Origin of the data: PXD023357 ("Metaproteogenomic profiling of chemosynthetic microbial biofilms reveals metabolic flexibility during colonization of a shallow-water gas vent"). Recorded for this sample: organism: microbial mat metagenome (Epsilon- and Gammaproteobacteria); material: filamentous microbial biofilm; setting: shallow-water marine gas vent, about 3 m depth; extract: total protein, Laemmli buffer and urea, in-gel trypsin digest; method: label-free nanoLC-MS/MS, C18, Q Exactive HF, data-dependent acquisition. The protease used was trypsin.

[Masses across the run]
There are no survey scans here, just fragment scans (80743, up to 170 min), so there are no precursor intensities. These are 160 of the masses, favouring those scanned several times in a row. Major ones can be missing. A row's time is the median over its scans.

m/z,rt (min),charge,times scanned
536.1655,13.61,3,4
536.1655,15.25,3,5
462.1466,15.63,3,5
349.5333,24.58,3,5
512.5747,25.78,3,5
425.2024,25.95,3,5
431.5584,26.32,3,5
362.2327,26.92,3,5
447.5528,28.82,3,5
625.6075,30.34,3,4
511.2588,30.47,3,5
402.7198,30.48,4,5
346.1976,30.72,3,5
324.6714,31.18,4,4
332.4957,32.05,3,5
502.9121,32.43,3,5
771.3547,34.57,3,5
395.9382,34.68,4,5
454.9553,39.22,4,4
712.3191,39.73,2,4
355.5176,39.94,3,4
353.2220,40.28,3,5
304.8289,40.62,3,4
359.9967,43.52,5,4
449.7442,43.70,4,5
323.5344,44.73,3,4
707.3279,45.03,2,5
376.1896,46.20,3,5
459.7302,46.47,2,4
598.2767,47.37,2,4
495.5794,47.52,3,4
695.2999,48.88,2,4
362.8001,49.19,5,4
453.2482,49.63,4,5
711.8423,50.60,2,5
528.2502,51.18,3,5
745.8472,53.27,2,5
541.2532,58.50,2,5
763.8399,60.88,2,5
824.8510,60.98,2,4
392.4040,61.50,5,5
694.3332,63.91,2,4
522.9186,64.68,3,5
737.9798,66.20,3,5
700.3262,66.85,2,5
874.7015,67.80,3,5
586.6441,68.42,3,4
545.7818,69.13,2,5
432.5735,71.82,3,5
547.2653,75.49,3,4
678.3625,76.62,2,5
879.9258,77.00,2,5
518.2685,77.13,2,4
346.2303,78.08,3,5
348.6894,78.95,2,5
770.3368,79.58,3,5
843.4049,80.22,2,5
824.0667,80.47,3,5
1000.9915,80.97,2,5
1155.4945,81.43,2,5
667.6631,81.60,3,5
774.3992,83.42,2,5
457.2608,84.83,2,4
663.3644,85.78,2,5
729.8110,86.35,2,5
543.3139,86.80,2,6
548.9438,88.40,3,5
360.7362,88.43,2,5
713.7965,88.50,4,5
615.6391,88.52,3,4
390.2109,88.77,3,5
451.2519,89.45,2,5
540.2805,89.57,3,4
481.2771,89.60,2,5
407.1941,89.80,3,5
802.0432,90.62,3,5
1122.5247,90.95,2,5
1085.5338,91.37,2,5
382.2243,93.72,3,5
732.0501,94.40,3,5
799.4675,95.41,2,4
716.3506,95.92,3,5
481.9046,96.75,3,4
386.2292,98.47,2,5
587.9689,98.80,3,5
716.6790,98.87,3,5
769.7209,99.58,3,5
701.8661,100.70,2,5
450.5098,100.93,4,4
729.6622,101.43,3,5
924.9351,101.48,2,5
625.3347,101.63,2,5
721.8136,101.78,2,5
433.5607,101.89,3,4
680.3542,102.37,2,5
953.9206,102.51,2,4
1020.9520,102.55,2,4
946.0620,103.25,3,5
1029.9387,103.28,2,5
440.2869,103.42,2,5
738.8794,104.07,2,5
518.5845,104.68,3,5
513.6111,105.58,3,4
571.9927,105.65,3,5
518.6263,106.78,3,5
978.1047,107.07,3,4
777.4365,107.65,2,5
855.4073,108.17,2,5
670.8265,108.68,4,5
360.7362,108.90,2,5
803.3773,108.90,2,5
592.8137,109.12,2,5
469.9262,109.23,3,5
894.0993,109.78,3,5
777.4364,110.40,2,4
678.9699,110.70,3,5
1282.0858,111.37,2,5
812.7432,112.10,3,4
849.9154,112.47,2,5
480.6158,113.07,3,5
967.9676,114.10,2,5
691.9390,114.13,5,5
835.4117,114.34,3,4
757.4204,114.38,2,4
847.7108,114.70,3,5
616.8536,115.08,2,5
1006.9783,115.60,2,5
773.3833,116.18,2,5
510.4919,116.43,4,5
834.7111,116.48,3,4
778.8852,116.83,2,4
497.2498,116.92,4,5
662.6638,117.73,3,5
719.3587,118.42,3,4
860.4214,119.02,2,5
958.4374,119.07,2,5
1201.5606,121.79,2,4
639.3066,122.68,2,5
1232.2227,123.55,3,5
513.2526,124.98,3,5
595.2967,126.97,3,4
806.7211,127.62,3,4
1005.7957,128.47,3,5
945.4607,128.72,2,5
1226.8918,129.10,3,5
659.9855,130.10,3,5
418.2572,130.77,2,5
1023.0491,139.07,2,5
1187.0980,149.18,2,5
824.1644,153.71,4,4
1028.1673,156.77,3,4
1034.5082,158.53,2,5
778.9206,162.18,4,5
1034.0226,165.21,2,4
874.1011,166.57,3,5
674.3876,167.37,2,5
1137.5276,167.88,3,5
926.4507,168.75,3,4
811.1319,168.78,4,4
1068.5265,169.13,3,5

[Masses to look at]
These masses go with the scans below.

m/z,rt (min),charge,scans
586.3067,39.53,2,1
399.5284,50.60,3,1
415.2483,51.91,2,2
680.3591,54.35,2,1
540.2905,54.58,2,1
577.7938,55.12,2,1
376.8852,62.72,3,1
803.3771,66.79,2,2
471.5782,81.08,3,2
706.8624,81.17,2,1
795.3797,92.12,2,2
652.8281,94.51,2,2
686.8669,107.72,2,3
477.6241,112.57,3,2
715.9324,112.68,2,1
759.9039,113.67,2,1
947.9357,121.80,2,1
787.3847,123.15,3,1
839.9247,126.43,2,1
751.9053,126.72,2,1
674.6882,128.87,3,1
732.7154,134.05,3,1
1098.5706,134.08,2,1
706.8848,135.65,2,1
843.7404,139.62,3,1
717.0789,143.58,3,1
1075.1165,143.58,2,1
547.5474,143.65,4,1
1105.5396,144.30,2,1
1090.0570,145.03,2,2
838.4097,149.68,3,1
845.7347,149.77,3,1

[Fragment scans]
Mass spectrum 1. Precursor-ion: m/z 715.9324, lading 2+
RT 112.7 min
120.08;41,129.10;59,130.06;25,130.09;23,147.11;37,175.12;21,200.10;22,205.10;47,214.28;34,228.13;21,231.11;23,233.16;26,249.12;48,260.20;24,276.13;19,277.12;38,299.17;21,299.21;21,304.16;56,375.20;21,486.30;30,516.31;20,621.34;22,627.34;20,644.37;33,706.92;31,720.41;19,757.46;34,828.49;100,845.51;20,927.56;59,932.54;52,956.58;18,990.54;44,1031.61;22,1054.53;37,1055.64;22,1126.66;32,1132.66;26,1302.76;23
First choice: KGLTVSGLSINTLK 99%
Annotated peaks:
- y1, 147.11
- y2, 260.20
- y8, 845.51
- y9, 932.54
- y10, 1031.61
- y10++, 516.31
- y11, 1132.66
- y13, 1302.76
- b3, 299.21
- b10, 956.58
- y1-H2O, 129.10
- y1-NH3, 130.09
- precursor-H2O++, 706.92

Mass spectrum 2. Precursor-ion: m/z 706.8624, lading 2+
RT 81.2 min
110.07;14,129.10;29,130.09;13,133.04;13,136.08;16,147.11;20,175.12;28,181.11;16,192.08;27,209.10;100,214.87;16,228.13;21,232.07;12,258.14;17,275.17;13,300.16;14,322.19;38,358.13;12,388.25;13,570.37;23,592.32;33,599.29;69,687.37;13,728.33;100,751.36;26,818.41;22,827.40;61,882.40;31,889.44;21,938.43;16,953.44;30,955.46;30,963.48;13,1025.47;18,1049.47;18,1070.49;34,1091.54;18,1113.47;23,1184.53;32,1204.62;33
First choice: AHLQDSLMEIQK 99%
Annotated peaks:
- y1, 147.11
- y2, 275.17
- y3, 388.25
- y8, 963.48
- y9, 1091.54
- y10, 1204.62
- b2, 209.10
- b3, 322.19
- b9, 1025.47
- y1-H2O, 129.10
- y1-NH3, 130.09
- y2-NH3, 258.14
- a2, 181.11
- H immonium, 110.07
Probable second peptide in the scan: ADIC[Carbamidomethyl]AM[Oxidation]AEAM[Oxidation]GLK/2 at m/z 706.81, with b3 300.16, y8 882.40, y9 953.44, y10 1113.47

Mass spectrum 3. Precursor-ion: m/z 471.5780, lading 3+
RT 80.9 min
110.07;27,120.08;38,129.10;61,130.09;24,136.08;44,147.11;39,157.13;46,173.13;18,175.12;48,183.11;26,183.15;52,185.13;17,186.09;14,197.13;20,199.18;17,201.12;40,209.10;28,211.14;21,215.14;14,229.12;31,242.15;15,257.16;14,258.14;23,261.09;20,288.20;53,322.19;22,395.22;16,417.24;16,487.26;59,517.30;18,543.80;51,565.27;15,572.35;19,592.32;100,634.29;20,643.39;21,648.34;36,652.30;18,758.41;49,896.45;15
The same neutral mass as scan 2, in a different charge state and at about the same time. Shared peaks include that scan's b2, b3 and y1.
First choice: AHLQDSLMEIQK 99%
Annotated peaks:
- y1, 147.11
- y4, 517.30
- y5, 648.34
- b2, 209.10
- b3, 322.19
- b5, 565.27
- b6, 652.30
- y1-H2O, 129.10
- y1-NH3, 130.09
- y2-H2O, 257.16
- y2-NH3, 258.14
- b6-H2O, 634.29
- internal LMEI, 487.26
- H immonium, 110.07

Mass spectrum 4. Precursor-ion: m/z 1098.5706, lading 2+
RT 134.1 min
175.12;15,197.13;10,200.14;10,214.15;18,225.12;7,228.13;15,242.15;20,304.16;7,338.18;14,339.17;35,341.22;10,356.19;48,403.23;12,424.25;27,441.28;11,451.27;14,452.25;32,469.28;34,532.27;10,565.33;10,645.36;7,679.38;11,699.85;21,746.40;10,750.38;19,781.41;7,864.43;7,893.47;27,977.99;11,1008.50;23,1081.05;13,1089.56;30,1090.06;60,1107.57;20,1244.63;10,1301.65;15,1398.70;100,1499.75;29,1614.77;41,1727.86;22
First choice: QINIIDTPGHVDFTIEVER 90% / QINLIDTPGHVDFTIEVER 10%
Annotated peaks, assuming the first:
- y1, 175.12
- y2, 304.16
- y3, 403.23
- y4, 532.27
- y5, 645.36
- y6, 746.40
- y7, 893.47
- y8, 1008.50
- y9, 1107.57
- y10, 1244.63
- y11, 1301.65
- y12, 1398.70
- y12++, 699.85
- y13, 1499.75
- y13++, 750.38
- y14, 1614.77
- y15, 1727.86
- y15++, 864.43
- y17++, 977.99
- b2, 242.15
- b3, 356.19
- b4, 469.28
- b10, 1089.56
- b2-NH3, 225.12
- b3-H2O, 338.18
- b3-NH3, 339.17
- b4-H2O, 451.27
- b4-NH3, 452.25
- b5-NH3, 565.33
- b6-H2O, 679.38
- b7-NH3, 781.41
- a2, 214.15
- a4, 441.28
- precursor-NH3++, 1090.06
- internal IN-CO, 200.14
- internal IN, 228.13
- internal INI, 341.22

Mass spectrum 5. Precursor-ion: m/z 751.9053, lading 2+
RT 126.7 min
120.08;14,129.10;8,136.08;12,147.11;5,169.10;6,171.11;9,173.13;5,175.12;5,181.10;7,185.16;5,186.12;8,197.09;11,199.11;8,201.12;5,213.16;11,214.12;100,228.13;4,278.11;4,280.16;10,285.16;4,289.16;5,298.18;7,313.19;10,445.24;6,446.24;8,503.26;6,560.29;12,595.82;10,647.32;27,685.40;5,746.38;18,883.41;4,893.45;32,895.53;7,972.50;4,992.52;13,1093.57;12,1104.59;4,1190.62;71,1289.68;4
First choice: VNVPTVFVSGGPMAK 99%
Annotated peaks:
- y1, 147.11
- y4, 446.24
- y5, 503.26
- y6, 560.29
- y7, 647.32
- y8, 746.38
- y9, 893.45
- y10, 992.52
- y11, 1093.57
- y12, 1190.62
- y13, 1289.68
- b2, 214.12
- b3, 313.19
- y1-H2O, 129.10
- y2-NH3, 201.12
- b2-NH3, 197.09
- a2, 186.12
- internal PT-CO, 171.11
- internal PT-H2O, 181.10
- internal PT, 199.11
- internal VPT-H2O, 280.16
- internal VPT, 298.18
- internal PTVF, 445.24
- F immonium, 120.08

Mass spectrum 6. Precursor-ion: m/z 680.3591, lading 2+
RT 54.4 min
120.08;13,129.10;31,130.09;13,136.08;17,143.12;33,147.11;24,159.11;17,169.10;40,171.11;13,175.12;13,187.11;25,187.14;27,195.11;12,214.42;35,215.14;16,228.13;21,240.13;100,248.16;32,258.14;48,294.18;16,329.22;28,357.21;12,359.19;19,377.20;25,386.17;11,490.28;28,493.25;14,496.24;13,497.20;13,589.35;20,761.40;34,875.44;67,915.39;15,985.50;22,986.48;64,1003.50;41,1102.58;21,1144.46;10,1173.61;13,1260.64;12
First choice: VSAVQNGDVIETK 99%
Annotated peaks:
- y1, 147.11
- y2, 248.16
- y3, 377.20
- y4, 490.28
- y5, 589.35
- y7, 761.40
- y8, 875.44
- y9, 1003.50
- y10, 1102.58
- y11, 1173.61
- y12, 1260.64
- b2, 187.11
- b3, 258.14
- b4, 357.21
- y1-H2O, 129.10
- y1-NH3, 130.09
- y3-H2O, 359.19
- y9-H2O, 985.50
- y9-NH3, 986.48
- y9-H2O++, 493.25
- b2-H2O, 169.10
- b3-H2O, 240.13
- a2, 159.11
- a4, 329.22
- internal AV-CO, 143.12
- internal AV, 171.11
- internal VQ, 228.13
- internal NGDV, 386.17

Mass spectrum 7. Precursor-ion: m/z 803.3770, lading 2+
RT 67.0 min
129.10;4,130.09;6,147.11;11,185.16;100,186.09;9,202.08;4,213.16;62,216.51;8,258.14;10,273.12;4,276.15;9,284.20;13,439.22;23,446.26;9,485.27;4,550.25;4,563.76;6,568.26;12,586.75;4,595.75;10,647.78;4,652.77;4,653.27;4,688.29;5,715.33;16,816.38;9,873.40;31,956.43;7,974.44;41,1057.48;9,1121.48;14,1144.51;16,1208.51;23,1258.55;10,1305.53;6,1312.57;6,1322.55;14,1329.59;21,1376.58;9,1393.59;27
First choice: VIANSM[Oxidation]TGTFEYEK 99%
Annotated peaks:
- y1, 147.11
- y2, 276.15
- y3, 439.22
- y4, 568.26
- y5, 715.33
- y6, 816.38
- y7, 873.40
- y8, 974.44
- y9, 1121.48
- y10, 1208.51
- y11, 1322.55
- y12, 1393.59
- b2, 213.16
- b3, 284.20
- b5, 485.27
- y1-H2O, 129.10
- y1-NH3, 130.09
- y2-H2O, 258.14
- y4-H2O, 550.25
- y8-H2O, 956.43
- y9-CH4SO, 1057.48
- y10-CH4SO, 1144.51
- y10-H2O++, 595.75
- y11-CH4SO, 1258.55
- y11-NH3, 1305.53
- y11-H2O++, 652.77
- y11-NH3++, 653.27
- y12-CH4SO, 1329.59
- y12-NH3, 1376.58
- y12-H2O++, 688.29
- a2, 185.16
- internal AN, 186.09
- internal NS, 202.08
- internal ANS, 273.12

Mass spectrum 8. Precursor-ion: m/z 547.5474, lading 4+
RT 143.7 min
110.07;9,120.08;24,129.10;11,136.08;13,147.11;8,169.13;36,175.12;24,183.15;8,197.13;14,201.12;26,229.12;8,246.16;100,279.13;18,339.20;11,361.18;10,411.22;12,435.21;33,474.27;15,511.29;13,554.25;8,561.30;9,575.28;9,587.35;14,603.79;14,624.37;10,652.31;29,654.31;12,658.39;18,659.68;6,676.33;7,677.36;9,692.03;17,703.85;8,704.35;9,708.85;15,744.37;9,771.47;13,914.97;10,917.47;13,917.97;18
First choice: IPVSGAVIVTTPQDIALLDAR with a calcium ion in place of two protons (+37.947 Da) (unlocalised) 90%
Annotated peaks:
- y1, 175.12
- y2, 246.16
- y3, 361.18
- y4, 474.27
- y5, 587.35
- y6, 658.39
- y7, 771.47
- y10++, 575.28
- y12++, 676.33
- b7, 624.37
- a2, 183.15
- internal PVSGAV, 511.29

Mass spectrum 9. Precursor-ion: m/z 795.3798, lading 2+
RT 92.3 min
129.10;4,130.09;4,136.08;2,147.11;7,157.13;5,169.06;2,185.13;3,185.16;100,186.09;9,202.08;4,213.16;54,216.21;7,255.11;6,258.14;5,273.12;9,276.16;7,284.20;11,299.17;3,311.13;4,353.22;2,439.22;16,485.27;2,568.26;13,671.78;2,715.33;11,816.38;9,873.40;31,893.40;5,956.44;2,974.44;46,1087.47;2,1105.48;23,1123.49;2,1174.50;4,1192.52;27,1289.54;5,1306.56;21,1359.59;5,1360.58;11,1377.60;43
Against scan 7, this peptide measures about 15.99 Da lighter. Recurring here: scan 7's y1, y2, y3, y4, y5, y6, y7 and y8. Moved by the same mass: that scan's y9 to 1105.48, y10 to 1192.52, y11 to 1306.56, y12 to 1377.60.
First choice: VIANSMTGTFEYEK 99%
Annotated peaks:
- y1, 147.11
- y2, 276.16
- y3, 439.22
- y4, 568.26
- y5, 715.33
- y6, 816.38
- y7, 873.40
- y8, 974.44
- y9, 1105.48
- y10, 1192.52
- y11, 1306.56
- y12, 1377.60
- b2, 213.16
- b3, 284.20
- b5, 485.27
- y1-H2O, 129.10
- y1-NH3, 130.09
- y2-H2O, 258.14
- y8-H2O, 956.44
- y9-H2O, 1087.47
- y10-H2O, 1174.50
- y11-NH3, 1289.54
- y12-H2O, 1359.59
- y12-NH3, 1360.58
- a2, 185.16
- internal IA-CO, 157.13
- internal IA, 185.13
- internal AN, 186.09
- internal NS, 202.08
- internal ANS-H2O, 255.11
- internal ANS, 273.12
- internal IAN, 299.17
- Y immonium, 136.08

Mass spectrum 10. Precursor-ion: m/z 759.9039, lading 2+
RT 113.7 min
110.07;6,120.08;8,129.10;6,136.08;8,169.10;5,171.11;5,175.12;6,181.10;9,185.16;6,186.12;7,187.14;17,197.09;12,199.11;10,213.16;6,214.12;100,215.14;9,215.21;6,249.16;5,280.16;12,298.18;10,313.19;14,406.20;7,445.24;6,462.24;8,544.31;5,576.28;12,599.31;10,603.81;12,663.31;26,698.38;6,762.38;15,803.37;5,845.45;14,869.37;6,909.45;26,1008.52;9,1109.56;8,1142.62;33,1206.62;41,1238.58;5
Relative to scan 5, the neutral mass is about 16.00 Da heavier. The peaks in common include that scan's b2 and b3. Moved by the same mass: scan 5's y4 to 462.24, y6 to 576.28, y7 to 663.31, y8 to 762.38, y9 to 909.45.
First choice: VNVPTVFVSGGPM[Oxidation]AK 99%
Annotated peaks:
- y4, 462.24
- y6, 576.28
- y7, 663.31
- y8, 762.38
- y9, 909.45
- y10, 1008.52
- y11, 1109.56
- y12, 1206.62
- y12++, 603.81
- b2, 214.12
- b3, 313.19
- y1-H2O, 129.10
- y7-CH4SO, 599.31
- y8-CH4SO, 698.38
- y9-CH4SO, 845.45
- y12-CH4SO, 1142.62
- b2-NH3, 197.09
- a2, 186.12
- internal PT-CO, 171.11
- internal PT-H2O, 181.10
- internal PT, 199.11
- internal VPT-H2O, 280.16
- internal VPT, 298.18
- internal PTVF, 445.24
- internal PTVFV, 544.31
- F immonium, 120.08

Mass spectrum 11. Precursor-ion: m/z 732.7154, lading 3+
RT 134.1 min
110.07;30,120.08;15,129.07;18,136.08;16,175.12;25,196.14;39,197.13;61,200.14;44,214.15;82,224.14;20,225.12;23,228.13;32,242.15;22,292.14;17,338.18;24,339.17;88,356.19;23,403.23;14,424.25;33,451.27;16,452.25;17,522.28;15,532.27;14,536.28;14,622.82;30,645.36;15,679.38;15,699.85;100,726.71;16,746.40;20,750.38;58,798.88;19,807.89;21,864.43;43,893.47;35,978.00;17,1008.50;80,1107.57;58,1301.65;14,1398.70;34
Same neutral mass as scan 4, at another charge and at about the same time. The peaks in common include that scan's y8, y9, y11, y12, y12++, y13++, y15++ and y17++.
First choice: QINIIDTPGHVDFTIEVER 90% / QINLIDTPGHVDFTIEVER 10%
Annotated peaks, assuming the first:
- y1, 175.12
- y3, 403.23
- y4, 532.27
- y5, 645.36
- y6, 746.40
- y7, 893.47
- y8, 1008.50
- y9, 1107.57
- y10++, 622.82
- y11, 1301.65
- y12, 1398.70
- y12++, 699.85
- y13++, 750.38
- y14++, 807.89
- y15++, 864.43
- y17++, 978.00
- b2, 242.15
- b3, 356.19
- y14-H2O++, 798.88
- b2-H2O, 224.14
- b2-NH3, 225.12
- b3-H2O, 338.18
- b3-NH3, 339.17
- b4-H2O, 451.27
- b4-NH3, 452.25
- b6-H2O, 679.38
- b10-H2O++, 536.28
- a2, 214.15
- precursor-H2O+++, 726.71
- internal IN-CO, 200.14
- internal IN, 228.13
- internal PGH, 292.14
- H immonium, 110.07
- F immonium, 120.08

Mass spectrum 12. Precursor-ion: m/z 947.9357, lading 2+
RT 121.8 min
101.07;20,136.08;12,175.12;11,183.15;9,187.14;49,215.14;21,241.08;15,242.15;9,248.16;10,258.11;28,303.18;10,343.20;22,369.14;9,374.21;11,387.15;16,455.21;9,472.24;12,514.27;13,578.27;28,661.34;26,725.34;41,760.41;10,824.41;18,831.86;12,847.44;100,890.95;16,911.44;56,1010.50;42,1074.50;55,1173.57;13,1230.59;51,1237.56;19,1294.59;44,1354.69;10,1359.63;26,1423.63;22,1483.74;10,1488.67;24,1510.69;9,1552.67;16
First choice: TLQEEGYYSVFGM[Oxidation]AGAR 99%
Annotated peaks:
- y1, 175.12
- y3, 303.18
- y4, 374.21
- y6, 578.27
- y7, 725.34
- y8, 824.41
- y9, 911.44
- y10, 1074.50
- y11, 1237.56
- y12, 1294.59
- y13, 1423.63
- y14, 1552.67
- b2, 215.14
- b3, 343.20
- b4, 472.24
- y6-CH4SO, 514.27
- y7-CH4SO, 661.34
- y8-CH4SO, 760.41
- y9-CH4SO, 847.44
- y10-CH4SO, 1010.50
- y11-CH4SO, 1173.57
- y12-CH4SO, 1230.59
- y13-CH4SO, 1359.63
- y14-CH4SO, 1488.67
- y15-H2O++, 831.86
- b4-NH3, 455.21
- a2, 187.14
- internal LQ, 242.15
- internal QE, 258.11
- internal QEE-H2O, 369.14
- internal QEE, 387.15
- Q immonium, 101.07
- Y immonium, 136.08

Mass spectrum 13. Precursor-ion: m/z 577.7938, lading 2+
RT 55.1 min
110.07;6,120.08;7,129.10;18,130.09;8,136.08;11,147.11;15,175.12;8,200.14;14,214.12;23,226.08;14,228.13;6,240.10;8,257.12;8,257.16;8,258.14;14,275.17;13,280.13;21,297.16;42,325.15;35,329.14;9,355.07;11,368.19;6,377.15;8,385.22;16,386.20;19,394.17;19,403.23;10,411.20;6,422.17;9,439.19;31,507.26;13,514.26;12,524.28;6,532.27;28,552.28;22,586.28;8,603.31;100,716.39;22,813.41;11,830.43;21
First choice: [Gln->pyro-Glu]-QNVNIAEQQK 99%
Annotated peaks:
- y1, 147.11
- y2, 275.17
- y3, 403.23
- y4, 532.27
- y5, 603.31
- y6, 716.39
- y7, 830.43
- b2, 226.08
- b3, 325.15
- b4, 439.19
- b5, 552.28
- y1-H2O, 129.10
- y1-NH3, 130.09
- y2-H2O, 257.16
- y2-NH3, 258.14
- y3-H2O, 385.22
- y3-NH3, 386.20
- y4-H2O, 514.26
- y5-NH3, 586.28
- y7-NH3, 813.41
- b4-NH3, 422.17
- a3, 297.16
- a4, 411.20
- a5, 524.28
- internal NI-CO, 200.14
- internal NV, 214.12
- internal NI, 228.13
- internal QQ, 257.12
- internal AEQ, 329.14

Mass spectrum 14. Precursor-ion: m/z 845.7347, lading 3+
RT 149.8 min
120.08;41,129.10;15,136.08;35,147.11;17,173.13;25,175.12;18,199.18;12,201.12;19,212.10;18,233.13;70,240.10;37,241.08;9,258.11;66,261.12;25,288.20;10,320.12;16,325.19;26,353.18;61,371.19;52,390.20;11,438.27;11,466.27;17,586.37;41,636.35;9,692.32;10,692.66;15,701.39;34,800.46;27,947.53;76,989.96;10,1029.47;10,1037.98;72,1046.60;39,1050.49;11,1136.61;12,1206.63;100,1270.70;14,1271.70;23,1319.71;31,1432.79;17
First choice: ISPYPNFSALELMTSEETLNEK and a sodium ion in place of a proton (+21.982 Da), position not fixed by the fragments 40%
Annotated peaks:
- y1, 147.11
- y3, 390.20
- y9, 1050.49
- y18++, 1037.98
- b2, 201.12
- y1-H2O, 129.10
- y18-NH3++, 1029.47
- a2, 173.13
- F immonium, 120.08
- Y immonium, 136.08

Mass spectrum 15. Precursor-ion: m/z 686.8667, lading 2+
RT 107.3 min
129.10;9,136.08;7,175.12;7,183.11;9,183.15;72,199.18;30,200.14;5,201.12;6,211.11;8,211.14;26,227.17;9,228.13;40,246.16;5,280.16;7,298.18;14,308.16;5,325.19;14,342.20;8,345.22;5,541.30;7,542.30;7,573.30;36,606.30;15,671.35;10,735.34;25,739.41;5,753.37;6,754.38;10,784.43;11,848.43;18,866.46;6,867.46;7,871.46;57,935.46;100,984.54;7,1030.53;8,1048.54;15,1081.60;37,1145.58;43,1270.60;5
First choice: not identified

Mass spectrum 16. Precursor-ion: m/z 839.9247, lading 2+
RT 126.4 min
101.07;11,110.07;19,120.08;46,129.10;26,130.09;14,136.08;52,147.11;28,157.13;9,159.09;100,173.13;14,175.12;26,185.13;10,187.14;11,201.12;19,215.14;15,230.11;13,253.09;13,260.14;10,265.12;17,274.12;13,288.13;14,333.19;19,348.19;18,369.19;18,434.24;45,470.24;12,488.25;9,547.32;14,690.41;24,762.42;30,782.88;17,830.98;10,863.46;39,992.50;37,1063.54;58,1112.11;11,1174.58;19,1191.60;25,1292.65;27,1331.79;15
First choice: LSWTQAETGSAITWK 99%
Annotated peaks:
- y1, 147.11
- y2, 333.19
- y3, 434.24
- y4, 547.32
- y7, 762.42
- y8, 863.46
- y9, 992.50
- y10, 1063.54
- y11, 1191.60
- y12, 1292.65
- b2, 201.12
- b4, 488.25
- y1-H2O, 129.10
- y1-NH3, 130.09
- y11-NH3, 1174.58
- b3-H2O, 369.19
- b4-H2O, 470.24
- a2, 173.13
- internal AI-CO, 157.13
- internal AI, 185.13
- internal IT-CO, 187.14
- internal IT, 215.14
- internal TQ, 230.11
- internal WT-CO, 260.14
- internal SW, 274.12
- internal WT, 288.13
- Q immonium, 101.07
- W immonium, 159.09

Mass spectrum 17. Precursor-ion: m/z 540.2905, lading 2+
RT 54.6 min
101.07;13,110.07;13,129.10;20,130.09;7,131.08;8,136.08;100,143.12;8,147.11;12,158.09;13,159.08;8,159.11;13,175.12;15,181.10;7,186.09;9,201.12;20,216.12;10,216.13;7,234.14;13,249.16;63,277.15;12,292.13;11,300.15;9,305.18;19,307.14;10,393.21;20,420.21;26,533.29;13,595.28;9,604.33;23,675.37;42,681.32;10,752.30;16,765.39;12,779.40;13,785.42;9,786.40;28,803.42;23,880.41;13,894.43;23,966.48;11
First choice: LYQAAIDASK 99%
Annotated peaks:
- y1, 147.11
- y2, 234.14
- y3, 305.18
- y4, 420.21
- y5, 533.29
- y6, 604.33
- y7, 675.37
- y8, 803.42
- y9, 966.48
- b2, 277.15
- y1-H2O, 129.10
- y1-NH3, 130.09
- y2-H2O, 216.13
- y8-H2O, 785.42
- y8-NH3, 786.40
- y8-H2O++, 393.21
- a2, 249.16
- internal AS-CO, 131.08
- internal AS, 159.08
- internal YQ, 292.13
- internal AID, 300.15
- Q immonium, 101.07
- Y immonium, 136.08

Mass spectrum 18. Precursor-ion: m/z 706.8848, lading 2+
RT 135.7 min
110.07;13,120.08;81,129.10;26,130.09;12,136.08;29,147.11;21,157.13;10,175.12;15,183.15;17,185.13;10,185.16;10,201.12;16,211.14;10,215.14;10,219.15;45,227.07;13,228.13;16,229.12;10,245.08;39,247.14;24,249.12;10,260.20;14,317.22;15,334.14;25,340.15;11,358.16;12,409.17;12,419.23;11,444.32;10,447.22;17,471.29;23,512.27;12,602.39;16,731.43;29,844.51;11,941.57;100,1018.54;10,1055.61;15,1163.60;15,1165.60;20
First choice: EDLNPIETALGLK 99%
Annotated peaks:
- y1, 147.11
- y2, 260.20
- y3, 317.22
- y6, 602.39
- y7, 731.43
- y8, 844.51
- y9, 941.57
- y9++, 471.29
- y10, 1055.61
- b2, 245.08
- b3, 358.16
- y1-H2O, 129.10
- y1-NH3, 130.09
- b2-H2O, 227.07
- b3-H2O, 340.15
- internal AL-CO, 157.13
- internal PI-CO, 183.15
- internal AL, 185.13
- internal DL-CO, 201.12
- internal PI, 211.14
- internal LN, 228.13
- internal DL, 229.12
- internal PIETA, 512.27

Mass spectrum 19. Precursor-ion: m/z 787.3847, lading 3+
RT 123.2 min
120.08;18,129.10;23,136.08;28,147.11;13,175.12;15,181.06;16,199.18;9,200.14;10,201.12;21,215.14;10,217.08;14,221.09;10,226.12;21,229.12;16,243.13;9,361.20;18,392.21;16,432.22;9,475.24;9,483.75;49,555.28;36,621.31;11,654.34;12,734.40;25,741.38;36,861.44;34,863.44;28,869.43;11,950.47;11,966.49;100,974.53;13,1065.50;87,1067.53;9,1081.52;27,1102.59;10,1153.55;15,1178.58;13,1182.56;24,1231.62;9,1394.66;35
First choice: no peptide assigned

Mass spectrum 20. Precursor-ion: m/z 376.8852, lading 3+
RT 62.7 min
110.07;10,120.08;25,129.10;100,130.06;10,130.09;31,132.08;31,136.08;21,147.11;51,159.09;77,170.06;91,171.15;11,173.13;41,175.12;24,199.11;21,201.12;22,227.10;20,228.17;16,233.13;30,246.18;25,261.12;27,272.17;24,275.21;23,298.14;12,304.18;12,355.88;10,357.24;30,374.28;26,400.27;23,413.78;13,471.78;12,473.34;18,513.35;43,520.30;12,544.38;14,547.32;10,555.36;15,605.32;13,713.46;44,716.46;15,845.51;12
First choice: WPEATAVVKK 99%
Annotated peaks:
- y1, 147.11
- y2, 275.21
- y3, 374.28
- y4, 473.34
- y5, 544.38
- y7, 716.46
- y8, 845.51
- y9++, 471.78
- y1-H2O, 129.10
- y1-NH3, 130.09
- internal PEA, 298.14
- W immonium, 159.09

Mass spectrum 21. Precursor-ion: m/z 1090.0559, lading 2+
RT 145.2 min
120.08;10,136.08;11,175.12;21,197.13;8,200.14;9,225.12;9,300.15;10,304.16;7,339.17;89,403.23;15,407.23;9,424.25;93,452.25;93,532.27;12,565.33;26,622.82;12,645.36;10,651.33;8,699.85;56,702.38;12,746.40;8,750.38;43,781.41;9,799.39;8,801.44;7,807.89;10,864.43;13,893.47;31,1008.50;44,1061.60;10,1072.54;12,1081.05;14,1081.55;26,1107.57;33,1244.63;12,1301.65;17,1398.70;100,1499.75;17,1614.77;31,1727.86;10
Compared with scan 11, this peptide measures about 17.03 Da lighter. Shared peaks include scan 11's y9, y10++, y11, y12, y12++, y13++, y14++ and y15++. Shifted by that mass: scan 11's b2 to 225.12, b3 to 339.17.
First choice: [Gln->pyro-Glu]-QINIIDTPGHVDFTIEVER 90% / [Gln->pyro-Glu]-QINLIDTPGHVDFTIEVER 10%
Annotated peaks, assuming the first:
- y1, 175.12
- y2, 304.16
- y3, 403.23
- y4, 532.27
- y5, 645.36
- y6, 746.40
- y7, 893.47
- y8, 1008.50
- y9, 1107.57
- y10, 1244.63
- y10++, 622.82
- y11, 1301.65
- y11++, 651.33
- y12, 1398.70
- y12++, 699.85
- y13, 1499.75
- y13++, 750.38
- y14, 1614.77
- y14++, 807.89
- y15, 1727.86
- y15++, 864.43
- b2, 225.12
- b3, 339.17
- b4, 452.25
- b5, 565.33
- b7, 781.41
- b10, 1072.54
- a2, 197.13
- a4, 424.25
- precursor-H2O++, 1081.05
- precursor-NH3++, 1081.55
- F immonium, 120.08

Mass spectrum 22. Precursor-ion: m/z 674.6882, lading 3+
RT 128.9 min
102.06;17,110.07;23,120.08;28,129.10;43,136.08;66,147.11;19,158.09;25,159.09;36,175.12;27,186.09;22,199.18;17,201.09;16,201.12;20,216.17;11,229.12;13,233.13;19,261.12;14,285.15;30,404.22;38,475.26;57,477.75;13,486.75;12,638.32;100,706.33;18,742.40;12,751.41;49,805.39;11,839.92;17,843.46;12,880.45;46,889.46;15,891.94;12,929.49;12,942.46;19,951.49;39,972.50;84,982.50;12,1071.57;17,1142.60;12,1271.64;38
First choice: unknown

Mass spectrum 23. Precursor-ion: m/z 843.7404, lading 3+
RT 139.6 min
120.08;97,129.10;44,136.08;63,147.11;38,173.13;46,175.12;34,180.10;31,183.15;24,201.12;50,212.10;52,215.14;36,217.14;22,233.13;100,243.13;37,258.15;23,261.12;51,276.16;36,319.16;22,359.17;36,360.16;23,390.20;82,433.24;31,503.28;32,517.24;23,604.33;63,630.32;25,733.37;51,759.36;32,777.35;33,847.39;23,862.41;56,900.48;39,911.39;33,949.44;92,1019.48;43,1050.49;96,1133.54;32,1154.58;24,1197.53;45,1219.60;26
First choice: ISPYPNFSALELM[Oxidation]TSEETLNEK 99%
Annotated peaks:
- y1, 147.11
- y2, 276.16
- y3, 390.20
- y4, 503.28
- y5, 604.33
- y6, 733.37
- y7, 862.41
- y8, 949.44
- y9, 1050.49
- y10, 1197.53
- b2, 201.12
- b11, 1219.60
- y1-H2O, 129.10
- y2-H2O, 258.15
- y9-NH3++, 517.24
- y10-CH4SO, 1133.54
- y15-NH3++, 847.39
- a2, 173.13
- internal PN, 212.10
- internal TL, 215.14
- internal PY-CO, 233.13
- internal LE, 243.13
- internal PY, 261.12
- internal PNF, 359.17
- internal PNFSAL, 630.32
- F immonium, 120.08
- Y immonium, 136.08

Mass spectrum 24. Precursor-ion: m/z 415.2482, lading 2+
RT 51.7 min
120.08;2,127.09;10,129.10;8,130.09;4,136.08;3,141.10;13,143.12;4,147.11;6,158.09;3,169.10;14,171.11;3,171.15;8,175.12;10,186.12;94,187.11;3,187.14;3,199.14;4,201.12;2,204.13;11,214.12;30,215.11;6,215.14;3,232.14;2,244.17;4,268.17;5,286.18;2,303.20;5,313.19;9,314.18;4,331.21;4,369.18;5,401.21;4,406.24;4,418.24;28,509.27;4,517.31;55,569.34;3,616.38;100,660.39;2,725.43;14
First choice: NVVVSVGR 99%
Annotated peaks:
- y1, 175.12
- y2, 232.14
- y3, 331.21
- y4, 418.24
- y5, 517.31
- y6, 616.38
- b2, 214.12
- b3, 313.19
- y1-NH3, 158.09
- y2-NH3, 215.11
- y3-NH3, 314.18
- y4-NH3, 401.21
- a2, 186.12
- internal VS-H2O, 169.10
- internal VV-CO, 171.15
- internal VS, 187.11
- internal VV, 199.14
- internal VVS-H2O, 268.17
- internal VVS, 286.18

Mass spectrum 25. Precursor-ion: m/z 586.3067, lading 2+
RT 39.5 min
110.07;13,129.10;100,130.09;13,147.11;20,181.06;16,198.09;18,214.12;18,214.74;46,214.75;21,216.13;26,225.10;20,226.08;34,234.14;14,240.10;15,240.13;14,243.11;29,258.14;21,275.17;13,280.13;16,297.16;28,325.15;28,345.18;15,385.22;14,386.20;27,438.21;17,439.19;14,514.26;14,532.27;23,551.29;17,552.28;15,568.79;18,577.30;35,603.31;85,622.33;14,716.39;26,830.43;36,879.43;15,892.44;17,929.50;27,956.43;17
Relative to scan 13, the neutral mass is about 17.03 Da heavier. Recurring here: scan 13's y1, y2, y4, y5, y6 and y7. Moved by the same mass: scan 13's b2 to 243.11.
First choice: QNVNIAEQQK 99%
Annotated peaks:
- y1, 147.11
- y2, 275.17
- y4, 532.27
- y5, 603.31
- y6, 716.39
- y7, 830.43
- y8, 929.50
- b2, 243.11
- y1-H2O, 129.10
- y1-NH3, 130.09
- y2-NH3, 258.14
- y3-H2O, 385.22
- y3-NH3, 386.20
- y4-H2O, 514.26
- b2-H2O, 225.10
- b2-NH3, 226.08
- b3-NH3, 325.15
- b4-H2O, 438.21
- b4-NH3, 439.19
- b5-H2O, 551.29
- b5-NH3, 552.28
- b6-H2O, 622.33
- b8-H2O, 879.43
- precursor-H2O++, 577.30
- internal NV, 214.12

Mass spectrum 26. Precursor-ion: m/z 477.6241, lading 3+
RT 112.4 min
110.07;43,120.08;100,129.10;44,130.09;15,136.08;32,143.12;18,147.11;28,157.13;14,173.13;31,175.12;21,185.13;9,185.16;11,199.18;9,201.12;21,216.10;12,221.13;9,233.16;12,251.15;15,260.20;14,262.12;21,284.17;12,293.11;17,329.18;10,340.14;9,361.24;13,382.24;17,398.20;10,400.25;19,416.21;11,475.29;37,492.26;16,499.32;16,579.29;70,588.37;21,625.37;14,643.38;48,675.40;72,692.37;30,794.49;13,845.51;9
Same neutral mass as scan 1, at another charge and at about the same time. The peaks in common include scan 1's y1, y2 and y8.
First choice: KGLTVSGLSINTLK 99%
Annotated peaks:
- y1, 147.11
- y2, 260.20
- y3, 361.24
- y4, 475.29
- y5, 588.37
- y6, 675.40
- y8, 845.51
- b4, 400.25
- b5, 499.32
- b7, 643.38
- y1-H2O, 129.10
- y1-NH3, 130.09
- b4-H2O, 382.24
- b7-H2O, 625.37
- internal INT, 329.18
- internal SINT, 416.21

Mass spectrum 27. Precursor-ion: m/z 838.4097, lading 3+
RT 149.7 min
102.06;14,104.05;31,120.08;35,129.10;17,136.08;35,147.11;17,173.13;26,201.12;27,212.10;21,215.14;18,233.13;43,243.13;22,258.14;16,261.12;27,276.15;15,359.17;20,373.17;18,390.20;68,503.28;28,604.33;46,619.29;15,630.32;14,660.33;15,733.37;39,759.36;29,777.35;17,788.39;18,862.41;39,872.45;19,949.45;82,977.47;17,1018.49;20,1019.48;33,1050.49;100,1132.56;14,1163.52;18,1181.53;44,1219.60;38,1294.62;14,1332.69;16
Against scan 23, the neutral mass is about 15.99 Da lighter. Shared peaks include scan 23's y2, y3, y4, y5, y6, y7, y8 and y9. Moved by the same mass: scan 23's y10 to 1181.53.
First choice: ISPYPNFSALELMTSEETLNEK 99%
Annotated peaks:
- y1, 147.11
- y2, 276.15
- y3, 390.20
- y4, 503.28
- y5, 604.33
- y6, 733.37
- y7, 862.41
- y8, 949.45
- y9, 1050.49
- y10, 1181.53
- y11, 1294.62
- b2, 201.12
- b9, 977.47
- b11, 1219.60
- b12, 1332.69
- y1-H2O, 129.10
- y2-H2O, 258.14
- y3-NH3, 373.17
- y10-H2O, 1163.52
- a2, 173.13
- internal PN, 212.10
- internal TL, 215.14
- internal PY-CO, 233.13
- internal LE, 243.13
- internal PY, 261.12
- internal PNF, 359.17
- internal PYPNF, 619.29
- internal PNFSAL, 630.32
- E immonium, 102.06
- M immonium, 104.05
- F immonium, 120.08
- Y immonium, 136.08

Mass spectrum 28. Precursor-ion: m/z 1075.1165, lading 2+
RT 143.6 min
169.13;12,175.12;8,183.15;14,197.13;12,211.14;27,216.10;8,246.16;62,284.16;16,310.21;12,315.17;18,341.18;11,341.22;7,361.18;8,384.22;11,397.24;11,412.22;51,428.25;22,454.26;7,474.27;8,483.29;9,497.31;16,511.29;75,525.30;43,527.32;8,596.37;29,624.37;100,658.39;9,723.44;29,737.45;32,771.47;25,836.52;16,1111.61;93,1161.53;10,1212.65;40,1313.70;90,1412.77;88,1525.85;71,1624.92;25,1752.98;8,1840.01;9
Against scan 8, this peptide measures about 37.94 Da lighter. Shared peaks include scan 8's b7, y1, y2, y3, y4, y6 and y7.
First choice: IPVSGAVIVTTPQDIALLDAR 99%
Annotated peaks:
- y1, 175.12
- y2, 246.16
- y3, 361.18
- y4, 474.27
- y6, 658.39
- y7, 771.47
- y10, 1111.61
- y11, 1212.65
- y12, 1313.70
- y13, 1412.77
- y14, 1525.85
- y15, 1624.92
- y17, 1752.98
- y18, 1840.01
- b2, 211.14
- b3, 310.21
- b4, 397.24
- b5, 454.26
- b6, 525.30
- b7, 624.37
- b8, 737.45
- b9, 836.52
- a2, 183.15
- a6, 497.31
- a7, 596.37
- internal PV-CO, 169.13
- internal PV, 197.13
- internal SGA, 216.10
- internal PVS, 284.16
- internal VSGA, 315.17
- internal PVSG, 341.18
- internal GAVI, 341.22
- internal PVSGA, 412.22
- internal PVSGAV, 511.29

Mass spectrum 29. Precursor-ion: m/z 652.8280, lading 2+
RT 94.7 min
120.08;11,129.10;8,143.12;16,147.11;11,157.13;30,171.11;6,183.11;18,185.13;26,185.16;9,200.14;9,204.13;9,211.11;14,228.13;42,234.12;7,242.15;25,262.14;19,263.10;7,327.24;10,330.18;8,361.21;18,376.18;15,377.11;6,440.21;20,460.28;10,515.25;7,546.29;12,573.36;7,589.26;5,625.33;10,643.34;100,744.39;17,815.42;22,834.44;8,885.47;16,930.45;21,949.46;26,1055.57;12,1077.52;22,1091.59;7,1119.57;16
First choice: LNFDATPGLGN[Deamidated]GK 95%
Annotated peaks:
- y1, 147.11
- y2, 204.13
- y4, 376.18
- y6, 546.29
- y7, 643.34
- y8, 744.39
- y9, 815.42
- y10, 930.45
- y11, 1077.52
- b2, 228.13
- y1-H2O, 129.10
- b2-NH3, 211.11
- a2, 200.14
- internal GL-CO, 143.12
- internal GL, 171.11
- internal FD, 263.10
- internal PGLGN[Deamidated], 440.21
- F immonium, 120.08

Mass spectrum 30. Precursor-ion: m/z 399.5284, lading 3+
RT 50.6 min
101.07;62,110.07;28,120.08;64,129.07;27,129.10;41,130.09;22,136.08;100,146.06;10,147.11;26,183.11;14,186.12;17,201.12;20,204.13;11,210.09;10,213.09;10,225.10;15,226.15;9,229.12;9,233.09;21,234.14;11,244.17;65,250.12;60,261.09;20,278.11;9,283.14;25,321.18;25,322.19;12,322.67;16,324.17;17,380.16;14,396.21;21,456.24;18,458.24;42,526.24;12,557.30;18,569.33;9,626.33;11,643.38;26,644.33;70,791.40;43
First choice: GANYFSVHSSK 99%
Annotated peaks:
- y1, 147.11
- y2, 234.14
- y3, 321.18
- y4, 458.24
- y5, 557.30
- y6, 644.33
- y6++, 322.67
- y7, 791.40
- y7++, 396.21
- b2, 129.07
- y1-H2O, 129.10
- y1-NH3, 130.09
- y6-H2O, 626.33
- y9-NH3++, 526.24
- b3-H2O, 225.10
- a2, 101.07
- internal NY-CO, 250.12
- internal NY, 278.11
- internal SVH, 324.17
- H immonium, 110.07
- F immonium, 120.08
- Y immonium, 136.08

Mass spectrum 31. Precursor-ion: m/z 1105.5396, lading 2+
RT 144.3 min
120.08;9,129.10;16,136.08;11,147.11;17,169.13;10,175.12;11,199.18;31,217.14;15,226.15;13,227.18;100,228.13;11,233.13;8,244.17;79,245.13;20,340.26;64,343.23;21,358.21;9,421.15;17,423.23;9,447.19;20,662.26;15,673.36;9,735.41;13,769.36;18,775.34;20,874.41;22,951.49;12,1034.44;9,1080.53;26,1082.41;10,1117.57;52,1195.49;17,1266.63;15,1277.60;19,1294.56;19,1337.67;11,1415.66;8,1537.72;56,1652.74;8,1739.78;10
First choice: ILLMSDP[Oxidation]FC[Carbamidomethyl]PFC[Carbamidomethyl]QEIVPK 99%
Annotated peaks:
- y1, 147.11
- y2, 244.17
- y3, 343.23
- y9, 1117.57
- y10, 1277.60
- y12, 1537.72
- y12++, 769.36
- y13, 1652.74
- y14, 1739.78
- b2, 227.18
- b3, 340.26
- b6, 673.36
- y1-H2O, 129.10
- y2-H2O, 226.15
- a2, 199.18
- internal LM-CO, 217.14
- internal LM, 245.13
- internal LLM, 358.21
- internal P[Oxidation]FC[Carbamidomethyl], 421.15
- internal LMSD, 447.19
- internal PFC[Carbamidomethyl]QE, 662.26
- internal PFC[Carbamidomethyl]QEI, 775.34
- F immonium, 120.08

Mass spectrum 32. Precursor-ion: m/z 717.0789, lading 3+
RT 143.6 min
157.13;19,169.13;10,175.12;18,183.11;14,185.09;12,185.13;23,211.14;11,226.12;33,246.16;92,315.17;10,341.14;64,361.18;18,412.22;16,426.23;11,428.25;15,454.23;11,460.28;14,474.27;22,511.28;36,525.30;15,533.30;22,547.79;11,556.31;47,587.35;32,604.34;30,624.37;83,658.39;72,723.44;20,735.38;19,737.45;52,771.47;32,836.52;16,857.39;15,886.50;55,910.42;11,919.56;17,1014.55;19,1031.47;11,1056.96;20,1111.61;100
First choice: VPVSGAIIVTTPQDIALLDAR 55% / IPVSGAVIVTTPQDIALLDAR 30%
Annotated peaks, assuming the first:
- y1, 175.12
- y2, 246.16
- y3, 361.18
- y4, 474.27
- y5, 587.35
- y6, 658.39
- y7, 771.47
- y8, 886.50
- y9, 1014.55
- y10, 1111.61
- y10++, 556.31
- b6, 511.28
- b7, 624.37
- b8, 737.45
- b9, 836.52
- y10-NH3++, 547.79
- b10-H2O, 919.56
- a2, 169.13
- internal AI-CO, 157.13
- internal AI, 185.13
- internal PQ, 226.12
- internal VSGA, 315.17
- internal PQD, 341.14
- internal PVSGA, 412.22
- internal PQDI, 454.23
- internal PVSGAI, 525.30

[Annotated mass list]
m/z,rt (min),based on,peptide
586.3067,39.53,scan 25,QNVNIAEQQK
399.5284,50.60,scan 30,GANYFSVHSSK
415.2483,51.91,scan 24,NVVVSVGR
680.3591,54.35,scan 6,VSAVQNGDVIETK
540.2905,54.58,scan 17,LYQAAIDASK
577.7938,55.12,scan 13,[Gln->pyro-Glu]-QNVNIAEQQK
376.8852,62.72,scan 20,WPEATAVVKK
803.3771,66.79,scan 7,VIANSM[Oxidation]TGTFEYEK
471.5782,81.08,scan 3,AHLQDSLMEIQK
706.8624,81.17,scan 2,AHLQDSLMEIQK
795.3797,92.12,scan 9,VIANSMTGTFEYEK
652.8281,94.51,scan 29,LNFDATPGLGN[Deamidated]GK
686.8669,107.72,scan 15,unknown
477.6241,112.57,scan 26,KGLTVSGLSINTLK
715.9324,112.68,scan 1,KGLTVSGLSINTLK
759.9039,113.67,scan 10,VNVPTVFVSGGPM[Oxidation]AK
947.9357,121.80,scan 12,TLQEEGYYSVFGM[Oxidation]AGAR
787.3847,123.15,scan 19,unknown
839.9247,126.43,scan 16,LSWTQAETGSAITWK
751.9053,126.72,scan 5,VNVPTVFVSGGPMAK
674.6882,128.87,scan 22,unknown
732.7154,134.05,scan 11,QINIIDTPGHVDFTIEVER
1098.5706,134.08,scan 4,QINIIDTPGHVDFTIEVER
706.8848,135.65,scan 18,EDLNPIETALGLK
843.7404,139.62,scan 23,ISPYPNFSALELM[Oxidation]TSEETLNEK
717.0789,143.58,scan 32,VPVSGAIIVTTPQDIALLDAR (uncertain)
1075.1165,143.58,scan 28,IPVSGAVIVTTPQDIALLDAR
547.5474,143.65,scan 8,"IPVSGAVIVTTPQDIALLDAR plus a calcium ion in place of two protons (+37.947 Da), site not determined"
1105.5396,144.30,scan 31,ILLMSDP[Oxidation]FC[Carbamidomethyl]PFC[Carbamidomethyl]QEIVPK
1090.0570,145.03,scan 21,[Gln->pyro-Glu]-QINIIDTPGHVDFTIEVER
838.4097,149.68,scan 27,ISPYPNFSALELMTSEETLNEK
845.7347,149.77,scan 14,"ISPYPNFSALELMTSEETLNEK and a sodium ion in place of a proton (+21.982 Da), position not fixed by the fragments (only a guess)"